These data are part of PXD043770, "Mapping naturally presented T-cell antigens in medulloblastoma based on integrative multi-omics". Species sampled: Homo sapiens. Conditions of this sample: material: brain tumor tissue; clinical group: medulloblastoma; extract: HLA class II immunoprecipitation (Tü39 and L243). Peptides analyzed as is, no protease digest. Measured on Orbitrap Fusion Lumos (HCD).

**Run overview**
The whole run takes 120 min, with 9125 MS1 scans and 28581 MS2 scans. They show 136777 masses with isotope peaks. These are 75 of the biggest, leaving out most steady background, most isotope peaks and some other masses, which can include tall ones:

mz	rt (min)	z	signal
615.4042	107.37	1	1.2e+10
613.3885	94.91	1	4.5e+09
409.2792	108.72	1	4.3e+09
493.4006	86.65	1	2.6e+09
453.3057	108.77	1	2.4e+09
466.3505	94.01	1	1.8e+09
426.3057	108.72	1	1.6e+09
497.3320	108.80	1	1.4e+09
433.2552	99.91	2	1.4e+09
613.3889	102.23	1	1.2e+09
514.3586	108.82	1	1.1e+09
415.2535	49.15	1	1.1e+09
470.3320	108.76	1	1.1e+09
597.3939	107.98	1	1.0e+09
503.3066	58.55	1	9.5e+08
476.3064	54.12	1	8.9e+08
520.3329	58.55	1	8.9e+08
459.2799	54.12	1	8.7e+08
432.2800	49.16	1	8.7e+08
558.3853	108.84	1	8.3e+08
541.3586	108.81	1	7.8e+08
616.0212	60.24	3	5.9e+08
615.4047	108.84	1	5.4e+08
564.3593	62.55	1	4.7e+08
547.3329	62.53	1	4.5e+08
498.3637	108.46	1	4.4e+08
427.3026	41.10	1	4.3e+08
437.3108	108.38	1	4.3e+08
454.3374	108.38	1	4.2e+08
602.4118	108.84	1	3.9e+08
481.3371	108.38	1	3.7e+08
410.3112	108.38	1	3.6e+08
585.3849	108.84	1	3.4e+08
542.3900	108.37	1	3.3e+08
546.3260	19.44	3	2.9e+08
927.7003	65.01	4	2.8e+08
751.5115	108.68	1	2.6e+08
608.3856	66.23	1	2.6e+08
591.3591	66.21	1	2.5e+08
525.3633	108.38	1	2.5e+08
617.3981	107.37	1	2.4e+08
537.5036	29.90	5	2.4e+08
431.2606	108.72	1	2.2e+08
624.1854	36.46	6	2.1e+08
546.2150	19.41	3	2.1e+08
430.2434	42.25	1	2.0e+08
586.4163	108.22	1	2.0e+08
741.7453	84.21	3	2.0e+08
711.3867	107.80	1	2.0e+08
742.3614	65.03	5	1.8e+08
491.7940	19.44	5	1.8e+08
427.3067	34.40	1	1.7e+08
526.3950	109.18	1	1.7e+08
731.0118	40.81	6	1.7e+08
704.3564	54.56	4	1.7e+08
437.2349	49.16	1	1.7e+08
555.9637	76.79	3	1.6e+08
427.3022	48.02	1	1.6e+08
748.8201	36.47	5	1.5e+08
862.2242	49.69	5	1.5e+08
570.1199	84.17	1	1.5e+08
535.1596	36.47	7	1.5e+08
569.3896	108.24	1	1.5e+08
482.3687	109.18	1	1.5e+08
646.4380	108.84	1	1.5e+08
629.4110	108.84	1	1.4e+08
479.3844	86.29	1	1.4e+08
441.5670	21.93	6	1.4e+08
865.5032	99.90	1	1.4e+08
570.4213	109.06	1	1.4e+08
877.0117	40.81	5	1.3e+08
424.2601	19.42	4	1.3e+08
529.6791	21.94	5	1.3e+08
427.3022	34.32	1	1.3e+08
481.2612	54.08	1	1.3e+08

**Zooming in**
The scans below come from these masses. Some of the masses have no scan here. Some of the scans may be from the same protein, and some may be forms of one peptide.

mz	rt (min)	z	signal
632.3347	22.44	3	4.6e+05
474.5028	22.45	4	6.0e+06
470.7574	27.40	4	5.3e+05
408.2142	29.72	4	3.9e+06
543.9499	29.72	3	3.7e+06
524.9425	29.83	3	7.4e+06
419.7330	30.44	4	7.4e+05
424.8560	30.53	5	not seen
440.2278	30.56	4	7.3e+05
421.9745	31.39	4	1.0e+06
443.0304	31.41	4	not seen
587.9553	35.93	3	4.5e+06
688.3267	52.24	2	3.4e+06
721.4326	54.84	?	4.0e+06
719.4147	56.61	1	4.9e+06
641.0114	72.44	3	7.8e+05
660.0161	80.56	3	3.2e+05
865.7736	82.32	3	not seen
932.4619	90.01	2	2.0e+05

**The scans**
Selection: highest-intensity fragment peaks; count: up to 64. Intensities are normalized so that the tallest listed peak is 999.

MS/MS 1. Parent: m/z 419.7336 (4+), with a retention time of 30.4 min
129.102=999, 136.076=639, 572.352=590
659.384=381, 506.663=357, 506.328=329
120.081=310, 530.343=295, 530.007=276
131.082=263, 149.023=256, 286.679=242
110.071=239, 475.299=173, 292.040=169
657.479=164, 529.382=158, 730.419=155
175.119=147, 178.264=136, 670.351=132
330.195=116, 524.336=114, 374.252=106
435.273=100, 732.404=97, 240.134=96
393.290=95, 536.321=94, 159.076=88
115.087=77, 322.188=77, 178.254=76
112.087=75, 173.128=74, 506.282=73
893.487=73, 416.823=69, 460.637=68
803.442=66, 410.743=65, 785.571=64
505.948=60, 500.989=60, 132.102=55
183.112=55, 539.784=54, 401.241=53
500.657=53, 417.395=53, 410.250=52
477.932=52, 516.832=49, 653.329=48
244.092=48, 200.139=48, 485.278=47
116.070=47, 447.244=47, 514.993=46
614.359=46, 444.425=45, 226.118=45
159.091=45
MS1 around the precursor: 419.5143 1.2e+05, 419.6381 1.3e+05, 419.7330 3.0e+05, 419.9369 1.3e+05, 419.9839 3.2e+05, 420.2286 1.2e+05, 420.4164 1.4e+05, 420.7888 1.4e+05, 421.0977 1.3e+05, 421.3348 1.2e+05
Peak labels: 175.119 is y_1+, 374.252 is y_3+, 475.299 is y_4+, 572.352 is y_5+, 286.679 is y_5++, 659.384 is y_6+, 330.195 is y_6++, 730.419 is y_7+, 893.487 is y_8+, 447.244 is y_8++, 539.784 is y_10++, 200.139 is a_2+, 112.087 is imm R-NH3, 136.076 is imm Y
Interpretation: INEKLGQYASPTAKR, 0.99
Another precursor seems to contribute: SASRIVFEKKLRIK, 4+, precursor 419.52. Ions: 159.076 is b_2+, 529.382 is y_4+, 614.359 is b_6+, 657.479 is y_5+, 785.571 is y_6+

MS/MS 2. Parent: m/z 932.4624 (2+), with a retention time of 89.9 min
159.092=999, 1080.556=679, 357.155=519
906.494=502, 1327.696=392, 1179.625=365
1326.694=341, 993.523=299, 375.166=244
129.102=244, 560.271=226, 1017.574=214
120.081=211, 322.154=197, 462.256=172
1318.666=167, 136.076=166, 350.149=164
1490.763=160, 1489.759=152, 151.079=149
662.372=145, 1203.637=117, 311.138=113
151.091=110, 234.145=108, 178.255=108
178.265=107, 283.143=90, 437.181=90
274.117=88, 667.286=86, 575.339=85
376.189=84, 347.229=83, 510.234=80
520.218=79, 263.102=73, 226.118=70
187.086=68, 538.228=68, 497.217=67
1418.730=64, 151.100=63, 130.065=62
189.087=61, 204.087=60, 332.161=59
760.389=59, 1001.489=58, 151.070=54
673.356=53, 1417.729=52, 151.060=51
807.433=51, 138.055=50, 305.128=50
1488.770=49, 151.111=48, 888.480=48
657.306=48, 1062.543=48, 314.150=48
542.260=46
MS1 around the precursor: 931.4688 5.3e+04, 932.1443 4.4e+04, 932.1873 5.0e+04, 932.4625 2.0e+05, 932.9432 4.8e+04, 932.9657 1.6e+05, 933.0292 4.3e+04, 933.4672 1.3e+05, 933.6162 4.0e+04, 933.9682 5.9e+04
Peak labels: 234.145 is y_2+, 347.229 is y_3+, 462.256 is y_4+, 575.339 is y_5+, 662.372 is y_6+, 906.494 is y_8+, 993.523 is y_9+, 1080.556 is y_10+, 1179.625 is y_11+, 1326.694 is y_12+, 1489.759 is y_13+, 189.087 is b_2+, 375.166 is b_3+, 538.228 is b_4+, 129.102 is y_1-H2O+, 888.480 is y_8-H2O+, 1062.543 is y_10-H2O+, 357.155 is b_3-H2O+, 520.218 is b_4-H2O+, 667.286 is b_5-H2O+, 510.234 is a_4+, 274.117 is int(SW), 283.143 is int(YF-CO), 311.138 is int(YF), 314.150 is int(SPF-H2O), 322.154 is int(WY-CO), 332.161 is int(SPF), 350.149 is int(WY), 437.181 is int(SWY), 497.217 is int(WYF), 560.271 is int(PFSLD), 673.356 is int(PFSLDL), 120.081 is imm F, 136.076 is imm Y, 159.092 is imm W, 1327.696 is y_12+ 13C, 1490.763 is y_13+ 13C
Interpretation: TSWYFVSSPFSLDLSK, 0.99

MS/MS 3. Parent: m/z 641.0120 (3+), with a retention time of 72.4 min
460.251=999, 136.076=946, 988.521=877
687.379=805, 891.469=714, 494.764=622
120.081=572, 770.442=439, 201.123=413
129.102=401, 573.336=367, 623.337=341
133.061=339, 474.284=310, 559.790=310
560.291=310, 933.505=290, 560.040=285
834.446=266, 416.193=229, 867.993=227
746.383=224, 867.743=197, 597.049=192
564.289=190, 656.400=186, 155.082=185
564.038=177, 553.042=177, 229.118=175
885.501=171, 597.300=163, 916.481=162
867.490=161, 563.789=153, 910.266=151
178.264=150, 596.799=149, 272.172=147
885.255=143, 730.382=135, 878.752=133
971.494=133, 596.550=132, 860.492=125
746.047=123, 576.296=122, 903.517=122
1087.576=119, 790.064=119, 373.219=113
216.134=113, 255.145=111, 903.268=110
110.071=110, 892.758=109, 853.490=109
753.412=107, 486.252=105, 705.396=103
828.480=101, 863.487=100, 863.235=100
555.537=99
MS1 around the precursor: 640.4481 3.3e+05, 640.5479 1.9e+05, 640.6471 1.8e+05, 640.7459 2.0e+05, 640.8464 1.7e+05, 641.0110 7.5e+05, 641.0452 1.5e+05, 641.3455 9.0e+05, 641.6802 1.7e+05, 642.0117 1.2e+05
Peak labels: 272.172 is y_2+, 373.219 is y_3+, 460.251 is y_4+, 573.336 is y_5+, 687.379 is y_6+, 834.446 is y_7+, 891.469 is y_8+, 988.521 is y_9+, 494.764 is y_9++, 576.296 is y_10++, 229.118 is b_2+, 656.400 is b_6+, 770.442 is b_7+, 933.505 is b_8+, 1087.576 is b_10+, 255.145 is y_2-NH3+, 971.494 is y_9-NH3+, 486.252 is y_9-NH3++, 730.382 is y_13-H2O++, 753.412 is b_7-NH3+, 916.481 is b_8-NH3+, 201.123 is a_2+, 155.082 is int(PG), 216.134 is int(SK), 416.193 is int(PGFN), 120.081 is imm F, 136.076 is imm Y
Interpretation: DLSKLVNYPGFNISTPR, 0.99

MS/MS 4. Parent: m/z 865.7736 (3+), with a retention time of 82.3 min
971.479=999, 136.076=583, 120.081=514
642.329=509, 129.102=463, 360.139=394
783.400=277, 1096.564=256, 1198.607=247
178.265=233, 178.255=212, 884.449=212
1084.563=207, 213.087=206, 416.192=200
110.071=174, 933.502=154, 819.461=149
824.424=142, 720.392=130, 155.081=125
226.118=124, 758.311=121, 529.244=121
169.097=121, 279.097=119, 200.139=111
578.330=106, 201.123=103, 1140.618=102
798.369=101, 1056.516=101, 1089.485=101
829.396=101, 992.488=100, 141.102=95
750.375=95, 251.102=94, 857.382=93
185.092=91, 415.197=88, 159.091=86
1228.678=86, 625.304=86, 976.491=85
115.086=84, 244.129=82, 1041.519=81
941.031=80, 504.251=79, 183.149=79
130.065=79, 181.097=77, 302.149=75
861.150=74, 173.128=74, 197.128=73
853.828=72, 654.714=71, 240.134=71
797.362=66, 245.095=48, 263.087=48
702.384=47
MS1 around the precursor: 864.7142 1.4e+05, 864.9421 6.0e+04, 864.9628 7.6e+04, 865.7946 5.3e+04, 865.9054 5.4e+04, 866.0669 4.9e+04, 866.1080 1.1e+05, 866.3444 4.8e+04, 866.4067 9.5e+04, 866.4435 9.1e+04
Peak labels: 263.087 is y_2+, 360.139 is y_3+, 783.400 is y_7+, 884.449 is y_8+, 971.479 is y_9+, 1084.563 is y_10+, 1198.607 is y_11+, 750.375 is y_14++, 279.097 is b_2+, 720.392 is b_6+, 819.461 is b_7+, 933.502 is b_8+, 1096.564 is b_9+, 702.384 is b_6-H2O+, 251.102 is a_2+, 155.081 is int(PG), 173.128 is int(LS-CO), 185.092 is int(PD-CO), 201.123 is int(LS), 213.087 is int(PD), 302.149 is int(PGF), 416.192 is int(PGFN), 120.081 is imm F, 136.076 is imm Y
Interpretation: YDLSKLVNYPGFNISTPRGIPDE, 0.99

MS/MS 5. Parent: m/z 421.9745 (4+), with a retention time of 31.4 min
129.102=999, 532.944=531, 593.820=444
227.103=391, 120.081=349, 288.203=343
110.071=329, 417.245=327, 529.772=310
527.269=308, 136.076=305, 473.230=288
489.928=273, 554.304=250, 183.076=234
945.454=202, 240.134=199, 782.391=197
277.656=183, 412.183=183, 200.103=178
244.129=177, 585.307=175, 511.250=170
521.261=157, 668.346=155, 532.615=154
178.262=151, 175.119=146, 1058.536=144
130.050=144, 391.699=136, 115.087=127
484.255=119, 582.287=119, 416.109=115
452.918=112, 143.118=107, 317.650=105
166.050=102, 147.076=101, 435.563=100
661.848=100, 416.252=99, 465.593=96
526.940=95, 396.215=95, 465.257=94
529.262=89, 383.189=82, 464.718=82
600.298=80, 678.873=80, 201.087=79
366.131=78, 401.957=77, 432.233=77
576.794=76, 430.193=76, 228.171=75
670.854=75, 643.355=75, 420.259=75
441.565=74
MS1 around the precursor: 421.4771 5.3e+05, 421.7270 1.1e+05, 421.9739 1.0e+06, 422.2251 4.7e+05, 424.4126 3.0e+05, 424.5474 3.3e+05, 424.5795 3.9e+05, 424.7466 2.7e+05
Peak labels: 175.119 is y_1+, 288.203 is y_2+, 417.245 is y_3+, 554.304 is y_4+, 277.656 is y_4++, 668.346 is y_5+, 782.391 is y_6+, 391.699 is y_6++, 945.454 is y_7+, 473.230 is y_7++, 1058.536 is y_8+, 529.772 is y_8++, 593.820 is y_9++, 396.215 is y_9+++, 643.355 is y_10++, 678.873 is y_11++, 452.918 is y_11+++, 200.103 is b_2+, 383.189 is y_6-NH3++, 464.718 is y_7-NH3++, 521.261 is y_8-NH3++, 585.307 is y_9-NH3++, 183.076 is b_2-NH3+, 201.087 is int(EA), 228.171 is int(VK), 110.071 is imm H, 136.076 is imm Y
Interpretation: AQEAVKLYNNHEIR, 0.99

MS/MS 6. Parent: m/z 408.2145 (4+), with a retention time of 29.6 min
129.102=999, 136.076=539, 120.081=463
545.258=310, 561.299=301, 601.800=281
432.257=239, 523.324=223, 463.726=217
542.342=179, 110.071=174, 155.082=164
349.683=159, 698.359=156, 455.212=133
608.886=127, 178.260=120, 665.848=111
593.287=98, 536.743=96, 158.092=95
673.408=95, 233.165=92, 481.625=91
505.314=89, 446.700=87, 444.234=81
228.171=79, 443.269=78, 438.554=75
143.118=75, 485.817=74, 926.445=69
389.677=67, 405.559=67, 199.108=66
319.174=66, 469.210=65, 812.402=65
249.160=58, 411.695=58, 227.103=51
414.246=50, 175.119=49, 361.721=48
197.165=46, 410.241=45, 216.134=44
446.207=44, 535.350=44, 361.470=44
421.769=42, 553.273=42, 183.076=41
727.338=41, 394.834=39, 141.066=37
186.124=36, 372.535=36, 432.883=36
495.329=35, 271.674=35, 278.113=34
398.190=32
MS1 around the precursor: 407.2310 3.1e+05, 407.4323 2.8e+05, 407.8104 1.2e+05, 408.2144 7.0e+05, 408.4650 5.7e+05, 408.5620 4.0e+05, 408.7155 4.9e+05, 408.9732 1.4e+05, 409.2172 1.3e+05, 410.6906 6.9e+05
Peak labels: 319.174 is y_3+, 432.257 is y_4+, 561.299 is y_5+, 698.359 is y_6+, 349.683 is y_6++, 812.402 is y_7+, 926.445 is y_8+, 463.726 is y_8++, 545.258 is y_9++, 601.800 is y_10++, 665.848 is y_11++, 444.234 is y_11+++, 414.246 is y_4-H2O+, 398.190 is y_7-NH3++, 455.212 is y_8-NH3++, 536.743 is y_9-NH3++, 593.287 is y_10-NH3++, 183.076 is b_2-H2O+, 410.241 is b_4-H2O+, 523.324 is b_5-H2O+, 228.171 is int(VK), 278.113 is int(YN), 110.071 is imm H, 136.076 is imm Y
Interpretation: EAVKLYNNHEIRSG, 0.99

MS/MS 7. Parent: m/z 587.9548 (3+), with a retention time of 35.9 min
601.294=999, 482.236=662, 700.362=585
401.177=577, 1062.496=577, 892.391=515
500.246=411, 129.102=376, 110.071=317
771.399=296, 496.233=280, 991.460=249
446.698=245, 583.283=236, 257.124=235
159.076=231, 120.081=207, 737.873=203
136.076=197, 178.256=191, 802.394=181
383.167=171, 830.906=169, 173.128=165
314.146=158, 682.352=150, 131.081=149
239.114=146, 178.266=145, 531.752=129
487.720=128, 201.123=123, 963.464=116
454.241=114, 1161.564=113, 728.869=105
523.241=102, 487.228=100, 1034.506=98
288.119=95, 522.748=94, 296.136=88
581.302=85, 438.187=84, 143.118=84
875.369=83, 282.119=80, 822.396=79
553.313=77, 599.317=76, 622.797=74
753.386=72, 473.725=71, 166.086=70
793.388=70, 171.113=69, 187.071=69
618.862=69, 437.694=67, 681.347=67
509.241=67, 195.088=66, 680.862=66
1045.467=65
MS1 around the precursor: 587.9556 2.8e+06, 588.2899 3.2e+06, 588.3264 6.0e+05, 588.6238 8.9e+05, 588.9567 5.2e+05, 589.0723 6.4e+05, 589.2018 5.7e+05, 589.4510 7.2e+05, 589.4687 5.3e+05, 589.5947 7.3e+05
Peak labels: 257.124 is y_2+, 314.146 is y_3+, 401.177 is y_4+, 500.246 is y_5+, 601.294 is y_6+, 700.362 is y_7+, 771.399 is y_8+, 599.317 is y_12++, 737.873 is y_14++, 802.394 is y_15++, 830.906 is y_16++, 159.076 is b_2+, 288.119 is b_3+, 892.391 is b_8+, 446.698 is b_8++, 991.460 is b_9+, 496.233 is b_9++, 1062.496 is b_10+, 531.752 is b_10++, 1161.564 is b_11+, 681.347 is b_13++, 239.114 is y_2-H2O+, 296.136 is y_3-H2O+, 383.167 is y_4-H2O+, 482.236 is y_5-H2O+, 583.283 is y_6-H2O+, 682.352 is y_7-H2O+, 753.386 is y_8-H2O+, 728.869 is y_14-H2O++, 793.388 is y_15-H2O++, 822.396 is y_16-NH3++, 875.369 is b_8-NH3+, 437.694 is b_8-H2O++, 438.187 is b_8-NH3++, 487.228 is b_9-H2O++, 487.720 is b_9-NH3++, 1045.467 is b_10-NH3+, 522.748 is b_10-H2O++, 523.241 is b_10-NH3++, 131.081 is a_2+, 963.464 is a_9+, 1034.506 is a_10+, 143.118 is int(VA-CO), 171.113 is int(VA), 173.128 is int(VT-CO), 187.071 is int(GE), 195.088 is int(GH), 201.123 is int(VT), 282.119 is int(SGH), 110.071 is imm H, 136.076 is imm Y
Interpretation: TGENYRGNVAVTVSGHT, 0.99

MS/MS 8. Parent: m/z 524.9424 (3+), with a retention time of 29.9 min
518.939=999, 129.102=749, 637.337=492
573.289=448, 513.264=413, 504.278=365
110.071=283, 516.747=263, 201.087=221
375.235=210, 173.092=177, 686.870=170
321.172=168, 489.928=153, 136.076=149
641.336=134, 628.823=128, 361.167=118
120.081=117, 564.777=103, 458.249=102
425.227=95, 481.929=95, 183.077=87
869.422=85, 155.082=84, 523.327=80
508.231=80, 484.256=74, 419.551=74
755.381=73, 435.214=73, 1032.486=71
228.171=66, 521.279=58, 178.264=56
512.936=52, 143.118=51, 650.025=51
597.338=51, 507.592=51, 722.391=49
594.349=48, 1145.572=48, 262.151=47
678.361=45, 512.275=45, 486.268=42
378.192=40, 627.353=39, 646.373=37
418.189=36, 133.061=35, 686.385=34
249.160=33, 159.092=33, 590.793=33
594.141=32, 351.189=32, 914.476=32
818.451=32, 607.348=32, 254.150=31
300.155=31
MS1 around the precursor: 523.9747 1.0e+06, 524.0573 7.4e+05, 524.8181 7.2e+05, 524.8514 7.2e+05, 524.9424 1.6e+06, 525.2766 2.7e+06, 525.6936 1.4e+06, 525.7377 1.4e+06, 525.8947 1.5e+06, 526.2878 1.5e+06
Against scan 6, the neutral mass is about 57.02 Da lighter. Shifted by that mass, divided by the ion's charge: that scan's y_3+ to 262.151 (y_2+ here), y_4+ to 375.235 (y_3+ here), y_5+ to 504.278 (y_4+ here), y_6+ to 641.336 (y_5+ here), y_6++ to 321.172 (y_5++ here).
Peak labels: 262.151 is y_2+, 375.235 is y_3+, 504.278 is y_4+, 641.336 is y_5+, 321.172 is y_5++, 755.381 is y_6+, 378.192 is y_6++, 869.422 is y_7+, 435.214 is y_7++, 1032.486 is y_8+, 516.747 is y_8++, 1145.572 is y_9+, 573.289 is y_9++, 637.337 is y_10++, 425.227 is y_10+++, 686.870 is y_11++, 458.249 is y_11+++, 722.391 is y_12++, 481.929 is y_12+++, 201.087 is b_2+, 300.155 is b_3+, 486.268 is y_4-H2O+, 508.231 is y_8-NH3++, 564.777 is y_9-NH3++, 628.823 is y_10-NH3++, 678.361 is y_11-NH3++, 183.077 is b_2-H2O+, 523.327 is b_5-H2O+, 686.385 is b_6-H2O+, 914.476 is b_8-H2O+, 590.793 is b_10-H2O++, 173.092 is a_2+, 518.939 is precursor-H2O+++, 228.171 is int(VK), 110.071 is imm H, 136.076 is imm Y
Interpretation: EAVKLYNNHEIRS, 0.99

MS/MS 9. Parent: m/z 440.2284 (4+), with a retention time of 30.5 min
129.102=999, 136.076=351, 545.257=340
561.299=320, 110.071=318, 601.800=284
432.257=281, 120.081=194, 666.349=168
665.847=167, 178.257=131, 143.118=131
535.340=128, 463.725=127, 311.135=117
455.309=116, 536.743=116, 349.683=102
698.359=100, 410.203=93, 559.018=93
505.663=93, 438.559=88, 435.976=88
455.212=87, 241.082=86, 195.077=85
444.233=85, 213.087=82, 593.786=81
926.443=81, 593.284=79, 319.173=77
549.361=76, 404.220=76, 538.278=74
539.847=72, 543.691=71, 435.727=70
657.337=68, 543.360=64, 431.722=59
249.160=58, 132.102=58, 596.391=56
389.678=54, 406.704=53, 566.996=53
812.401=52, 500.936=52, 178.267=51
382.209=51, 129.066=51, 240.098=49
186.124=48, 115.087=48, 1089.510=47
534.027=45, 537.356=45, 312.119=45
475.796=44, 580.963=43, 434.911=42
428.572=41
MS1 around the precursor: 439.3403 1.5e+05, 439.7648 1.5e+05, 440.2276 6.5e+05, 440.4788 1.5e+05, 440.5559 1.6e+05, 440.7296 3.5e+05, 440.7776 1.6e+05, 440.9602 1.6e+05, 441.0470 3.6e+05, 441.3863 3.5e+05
Against scan 6, the neutral mass is about 128.06 Da heavier. Shared peaks include scan 6's y_6++, y_7+, y_8+, y_8++, y_9++, y_10++, y_11++ and y_11+++.
Peak labels: 319.173 is y_3+, 432.257 is y_4+, 561.299 is y_5+, 698.359 is y_6+, 349.683 is y_6++, 812.401 is y_7+, 406.704 is y_7++, 926.443 is y_8+, 463.725 is y_8++, 1089.510 is y_9+, 545.257 is y_9++, 601.800 is y_10++, 665.847 is y_11++, 444.233 is y_11+++, 500.936 is y_13+++, 455.212 is y_8-NH3++, 536.743 is y_9-NH3++, 593.284 is y_10-NH3++, 657.337 is y_11-NH3++, 240.098 is b_2-H2O+, 241.082 is b_2-NH3+, 311.135 is b_3-H2O+, 312.119 is b_3-NH3+, 410.203 is b_4-H2O+, 435.727 is precursor-H2O++++, 435.976 is precursor-NH3++++, 110.071 is imm H, 136.076 is imm Y, 593.786 is y_10-NH3++ 13C, 666.349 is y_11++ 13C
Interpretation: QEAVKLYNNHEIRSG, 0.99

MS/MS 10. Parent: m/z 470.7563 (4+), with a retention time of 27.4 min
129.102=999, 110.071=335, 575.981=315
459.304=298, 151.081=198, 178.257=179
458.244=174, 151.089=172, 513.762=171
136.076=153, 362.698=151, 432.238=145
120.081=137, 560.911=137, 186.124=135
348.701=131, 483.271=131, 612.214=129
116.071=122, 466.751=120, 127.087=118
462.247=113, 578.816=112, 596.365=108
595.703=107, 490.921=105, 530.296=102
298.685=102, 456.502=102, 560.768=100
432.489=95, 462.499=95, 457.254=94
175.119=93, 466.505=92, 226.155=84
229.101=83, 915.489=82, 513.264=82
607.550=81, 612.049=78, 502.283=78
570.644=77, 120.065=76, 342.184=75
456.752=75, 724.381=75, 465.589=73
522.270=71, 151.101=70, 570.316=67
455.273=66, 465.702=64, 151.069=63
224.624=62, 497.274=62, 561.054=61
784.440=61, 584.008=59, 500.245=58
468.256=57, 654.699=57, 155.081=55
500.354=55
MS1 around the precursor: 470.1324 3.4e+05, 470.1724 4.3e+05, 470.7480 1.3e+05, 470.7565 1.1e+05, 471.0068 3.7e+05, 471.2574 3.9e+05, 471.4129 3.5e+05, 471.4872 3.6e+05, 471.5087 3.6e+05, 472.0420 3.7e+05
Peak labels: 175.119 is y_1+, 459.304 is y_4+, 596.365 is y_5+, 298.685 is y_5++, 784.440 is y_7+, 915.489 is y_8+, 458.244 is y_8++, 522.270 is y_9++, 578.816 is y_10++, 530.296 is y_13+++, 575.981 is y_14+++, 432.238 is y_14++++, 456.502 is y_15++++, 155.081 is b_2+, 224.624 is b_4++, 724.381 is b_6+, 362.698 is b_6++, 483.271 is b_8++, 513.264 is y_9-H2O++, 513.762 is y_9-NH3++, 127.087 is a_2+, 466.505 is precursor-NH3++++, 570.316 is int(HRLY), 110.071 is imm H, 136.076 is imm Y, 432.489 is y_14++++ 13C, 456.752 is y_15++++ 13C, 466.751 is precursor-NH3++++ 13C
Interpretation: GPHRLYLQMSTHGKVR, 0.99

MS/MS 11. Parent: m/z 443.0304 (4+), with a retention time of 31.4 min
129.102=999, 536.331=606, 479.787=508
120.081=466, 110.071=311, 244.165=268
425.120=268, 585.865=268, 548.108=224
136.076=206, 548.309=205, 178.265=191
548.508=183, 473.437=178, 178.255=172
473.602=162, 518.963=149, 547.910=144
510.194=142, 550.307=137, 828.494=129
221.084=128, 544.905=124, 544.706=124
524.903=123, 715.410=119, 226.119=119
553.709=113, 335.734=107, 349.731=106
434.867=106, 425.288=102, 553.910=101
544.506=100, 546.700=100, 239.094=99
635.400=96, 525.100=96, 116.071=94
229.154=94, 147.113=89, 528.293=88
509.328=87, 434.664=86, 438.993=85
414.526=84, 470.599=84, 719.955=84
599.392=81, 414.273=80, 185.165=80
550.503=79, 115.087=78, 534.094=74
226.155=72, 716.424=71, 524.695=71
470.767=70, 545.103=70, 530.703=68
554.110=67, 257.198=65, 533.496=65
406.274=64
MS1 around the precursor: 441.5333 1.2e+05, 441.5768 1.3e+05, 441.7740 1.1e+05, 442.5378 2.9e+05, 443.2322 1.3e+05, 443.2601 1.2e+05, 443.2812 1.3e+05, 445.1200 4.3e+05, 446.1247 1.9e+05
Peak labels: 147.113 is y_1+, 244.165 is y_2+, 479.787 is y_9++, 536.331 is y_10++, 585.865 is y_11++, 635.400 is y_12++, 414.273 is y_15++++, 599.392 is b_5+, 349.731 is b_6++, 406.274 is b_7++, 719.955 is b_13++, 129.102 is y_1-H2O+, 226.155 is y_2-H2O+, 226.119 is b_2-H2O+, 414.526 is y_15++++ 13C
Interpretation: DKKKVVISIRGTLSPK, 0.90

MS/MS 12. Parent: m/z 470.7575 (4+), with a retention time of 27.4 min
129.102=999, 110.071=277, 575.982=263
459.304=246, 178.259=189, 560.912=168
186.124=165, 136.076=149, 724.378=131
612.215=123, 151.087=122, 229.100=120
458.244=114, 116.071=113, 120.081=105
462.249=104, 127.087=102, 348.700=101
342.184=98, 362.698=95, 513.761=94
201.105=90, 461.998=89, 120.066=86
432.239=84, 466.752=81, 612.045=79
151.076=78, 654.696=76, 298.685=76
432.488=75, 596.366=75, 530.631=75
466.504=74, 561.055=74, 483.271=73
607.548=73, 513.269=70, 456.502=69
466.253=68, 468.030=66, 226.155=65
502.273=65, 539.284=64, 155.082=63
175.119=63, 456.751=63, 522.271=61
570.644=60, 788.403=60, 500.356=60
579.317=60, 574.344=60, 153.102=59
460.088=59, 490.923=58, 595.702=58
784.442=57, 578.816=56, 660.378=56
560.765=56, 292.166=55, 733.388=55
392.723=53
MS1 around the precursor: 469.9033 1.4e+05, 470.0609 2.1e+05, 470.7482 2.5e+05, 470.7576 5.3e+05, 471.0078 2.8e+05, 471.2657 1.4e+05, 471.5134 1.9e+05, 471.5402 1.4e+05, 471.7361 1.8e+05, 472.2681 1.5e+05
The same precursor as scan 10 and at about the same time. The peaks in common include that scan's y_5++, y_7+, y_8++, y_9++, y_10++, y_14+++, y_14++++ and y_15++++.
Peak labels: 175.119 is y_1+, 459.304 is y_4+, 596.366 is y_5+, 298.685 is y_5++, 784.442 is y_7+, 392.723 is y_7++, 458.244 is y_8++, 522.271 is y_9++, 578.816 is y_10++, 575.982 is y_14+++, 432.239 is y_14++++, 456.502 is y_15++++, 155.082 is b_2+, 362.698 is b_6++, 483.271 is b_8++, 513.269 is y_9-H2O++, 513.761 is y_9-NH3++, 127.087 is a_2+, 466.253 is precursor-H2O++++, 466.504 is precursor-NH3++++, 110.071 is imm H, 136.076 is imm Y, 432.488 is y_14++++ 13C, 456.751 is y_15++++ 13C, 466.752 is precursor-NH3++++ 13C, 579.317 is y_10++ 13C
Interpretation: GPHRLYLQMSTHGKVR, 0.99

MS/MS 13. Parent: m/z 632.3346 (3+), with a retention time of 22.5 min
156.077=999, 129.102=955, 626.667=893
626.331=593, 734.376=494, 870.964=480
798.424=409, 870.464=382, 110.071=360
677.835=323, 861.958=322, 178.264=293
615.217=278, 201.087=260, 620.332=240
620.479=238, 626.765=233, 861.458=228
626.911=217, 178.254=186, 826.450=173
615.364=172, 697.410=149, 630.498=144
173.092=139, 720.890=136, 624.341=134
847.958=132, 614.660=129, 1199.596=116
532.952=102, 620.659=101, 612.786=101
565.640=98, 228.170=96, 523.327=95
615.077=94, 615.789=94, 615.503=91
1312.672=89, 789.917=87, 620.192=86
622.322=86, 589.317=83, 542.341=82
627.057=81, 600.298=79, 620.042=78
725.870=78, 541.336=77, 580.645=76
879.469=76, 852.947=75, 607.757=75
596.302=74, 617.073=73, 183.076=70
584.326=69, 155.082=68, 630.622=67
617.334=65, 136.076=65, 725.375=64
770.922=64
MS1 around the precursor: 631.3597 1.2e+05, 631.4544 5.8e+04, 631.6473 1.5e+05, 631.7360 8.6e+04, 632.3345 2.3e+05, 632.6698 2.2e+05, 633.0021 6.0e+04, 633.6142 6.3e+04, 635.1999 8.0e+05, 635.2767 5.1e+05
Relative to scan 6, the neutral mass is about 265.15 Da heavier. Moved by the same mass, divided by the ion's charge: scan 6's y_3+ to 584.326 (y_5+ here), y_4+ to 697.410 (y_6+ here), y_5+ to 826.450 (y_7+ here), y_8++ to 596.302 (y_10++ here), y_9++ to 677.835 (y_11++ here).
Peak labels: 156.077 is y_1+, 584.326 is y_5+, 697.410 is y_6+, 826.450 is y_7+, 596.302 is y_10++, 677.835 is y_11++, 798.424 is y_13++, 847.958 is y_14++, 565.640 is y_14+++, 589.317 is y_15+++, 201.087 is b_2+, 541.336 is b_5+, 870.464 is b_15++, 789.917 is y_13-NH3++, 183.076 is b_2-H2O+, 523.327 is b_5-H2O+, 725.870 is b_12-NH3++, 861.458 is b_15-H2O++, 173.092 is a_2+, 626.331 is precursor-H2O+++, 228.170 is int(VK), 110.071 is imm H, 136.076 is imm Y, 626.667 is precursor-H2O+++ 13C, 861.958 is b_15-H2O++ 13C, 870.964 is b_15++ 13C
Interpretation: EAVKLYNNHEIRSGKH, 0.99

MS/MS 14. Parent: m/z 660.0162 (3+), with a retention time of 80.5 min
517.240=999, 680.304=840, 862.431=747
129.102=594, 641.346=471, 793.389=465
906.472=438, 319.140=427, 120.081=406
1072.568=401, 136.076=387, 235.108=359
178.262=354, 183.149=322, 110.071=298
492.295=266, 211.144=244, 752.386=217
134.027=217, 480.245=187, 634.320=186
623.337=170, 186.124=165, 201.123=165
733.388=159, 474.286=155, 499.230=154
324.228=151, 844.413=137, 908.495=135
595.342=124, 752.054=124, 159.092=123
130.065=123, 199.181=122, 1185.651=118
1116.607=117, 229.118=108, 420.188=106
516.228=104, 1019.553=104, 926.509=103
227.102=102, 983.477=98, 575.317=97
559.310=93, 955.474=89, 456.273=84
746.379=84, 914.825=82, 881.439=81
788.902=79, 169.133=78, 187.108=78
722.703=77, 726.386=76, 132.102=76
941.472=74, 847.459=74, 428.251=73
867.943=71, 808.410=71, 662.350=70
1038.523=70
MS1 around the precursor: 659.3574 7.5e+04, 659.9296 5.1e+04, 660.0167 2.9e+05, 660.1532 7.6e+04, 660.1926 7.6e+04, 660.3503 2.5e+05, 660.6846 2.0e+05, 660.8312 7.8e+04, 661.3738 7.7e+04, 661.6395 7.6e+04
Peak labels: 319.140 is y_2+, 420.188 is y_3+, 517.240 is y_4+, 680.304 is y_5+, 793.389 is y_6+, 906.472 is y_7+, 1019.553 is y_8+, 1116.607 is y_9+, 229.118 is b_2+, 428.251 is b_4+, 575.317 is b_5+, 662.350 is b_6+, 733.388 is b_7+, 862.431 is b_8+, 480.245 is b_9++, 1072.568 is b_10+, 1185.651 is b_11+, 499.230 is y_4-H2O+, 844.413 is b_8-H2O+, 941.472 is b_9-H2O+, 201.123 is a_2+, 183.149 is int(PL-CO), 211.144 is int(PL), 227.102 is int(EP), 235.108 is int(FS), 324.228 is int(PLL), 110.071 is imm H, 120.081 is imm F, 136.076 is imm Y
Interpretation: DLKAFSAEPLLIYPTHY, 0.99

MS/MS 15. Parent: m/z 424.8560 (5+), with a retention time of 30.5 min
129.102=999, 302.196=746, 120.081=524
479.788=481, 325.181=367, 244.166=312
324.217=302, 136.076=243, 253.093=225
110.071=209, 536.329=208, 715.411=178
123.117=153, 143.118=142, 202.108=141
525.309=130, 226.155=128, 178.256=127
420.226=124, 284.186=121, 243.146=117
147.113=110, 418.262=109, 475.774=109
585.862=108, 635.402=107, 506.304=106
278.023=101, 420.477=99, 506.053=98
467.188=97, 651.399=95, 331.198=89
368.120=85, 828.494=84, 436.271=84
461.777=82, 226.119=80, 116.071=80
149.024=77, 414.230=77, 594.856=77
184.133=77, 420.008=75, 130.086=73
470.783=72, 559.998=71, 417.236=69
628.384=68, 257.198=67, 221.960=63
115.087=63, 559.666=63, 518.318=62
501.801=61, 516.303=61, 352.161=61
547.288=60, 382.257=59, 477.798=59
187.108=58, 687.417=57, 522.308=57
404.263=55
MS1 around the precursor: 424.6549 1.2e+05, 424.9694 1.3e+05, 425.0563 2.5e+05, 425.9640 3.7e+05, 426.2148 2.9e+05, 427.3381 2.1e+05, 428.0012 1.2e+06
Compared with scan 11, the neutral mass is about 351.15 Da heavier. Recurring here: that scan's y_1+, y_2+, y_9++, y_10++, y_11++ and y_12++. Shifted by that mass, divided by the ion's charge: that scan's b_6++ to 525.309 (b_9++ here).
Peak labels: 147.113 is y_1+, 244.166 is y_2+, 331.198 is y_3+, 436.271 is y_8++, 479.788 is y_9++, 536.329 is y_10++, 585.862 is y_11++, 635.402 is y_12++, 352.161 is b_3+, 467.188 is b_4+, 475.774 is b_8++, 525.309 is b_9++, 559.666 is b_15+++, 129.102 is y_1-H2O+, 130.086 is y_1-NH3+, 226.155 is y_2-H2O+, 470.783 is y_9-H2O++, 417.236 is b_7-H2O++, 516.303 is b_9-H2O++, 187.108 is a_2+, 368.120 is int(DHD), 110.071 is imm H, 559.998 is b_15+++ 13C
Interpretation: VDHDKKKVVISIRGTLSPK, 0.99

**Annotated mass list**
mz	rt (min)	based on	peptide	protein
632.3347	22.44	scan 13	EAVKLYNNHEIRSGKH	SYNCRIP
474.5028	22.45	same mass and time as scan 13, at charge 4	EAVKLYNNHEIRSGKH	SYNCRIP
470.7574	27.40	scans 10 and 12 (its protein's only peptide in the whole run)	GPHRLYLQMSTHGKVR	CRTAC1 (rests on one peptide)
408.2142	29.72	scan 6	EAVKLYNNHEIRSG	SYNCRIP
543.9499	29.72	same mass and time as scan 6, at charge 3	EAVKLYNNHEIRSG	SYNCRIP
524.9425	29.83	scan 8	EAVKLYNNHEIRS	SYNCRIP
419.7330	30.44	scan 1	INEKLGQYASPTAKR	C4A (or a close relative)
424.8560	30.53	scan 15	VDHDKKKVVISIRGTLSPK	DAGLA
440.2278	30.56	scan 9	QEAVKLYNNHEIRSG	SYNCRIP
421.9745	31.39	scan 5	AQEAVKLYNNHEIR	SYNCRIP
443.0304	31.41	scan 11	DKKKVVISIRGTLSPK	DAGLA
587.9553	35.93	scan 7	TGENYRGNVAVTVSGHT	PLG
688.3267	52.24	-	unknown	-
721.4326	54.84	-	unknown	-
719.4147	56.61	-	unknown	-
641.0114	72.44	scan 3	DLSKLVNYPGFNISTPR	ZCCHC8
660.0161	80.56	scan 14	DLKAFSAEPLLIYPTHY	COLGALT2
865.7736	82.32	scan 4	YDLSKLVNYPGFNISTPRGIPDE	ZCCHC8
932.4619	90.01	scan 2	TSWYFVSSPFSLDLSK	C4A (or a close relative)

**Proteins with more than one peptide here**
- Scans 1 and 2: 2 peptides of Complement C4-A (C4A, P0C0L4). These scans cover residues 358-373 and 687-701 of its 1744 residues. Each could also come from a close relative.
- Scans 3 and 4: 2 peptides of Zinc finger CCHC domain-containing protein 8 (ZCCHC8, Q6NZY4). These scans cover residues 359-381 of its 707 residues.
- Scans 5, 6, 8, 9 and 13: 5 peptides of Heterogeneous nuclear ribonucleoprotein Q (SYNCRIP, O60506). These scans cover residues 216-233 of its 623 residues.
- Scans 11 and 15: 2 peptides of Diacylglycerol lipase-alpha (DAGLA, Q9Y4D2). These scans cover residues 386-404 of its 1042 residues.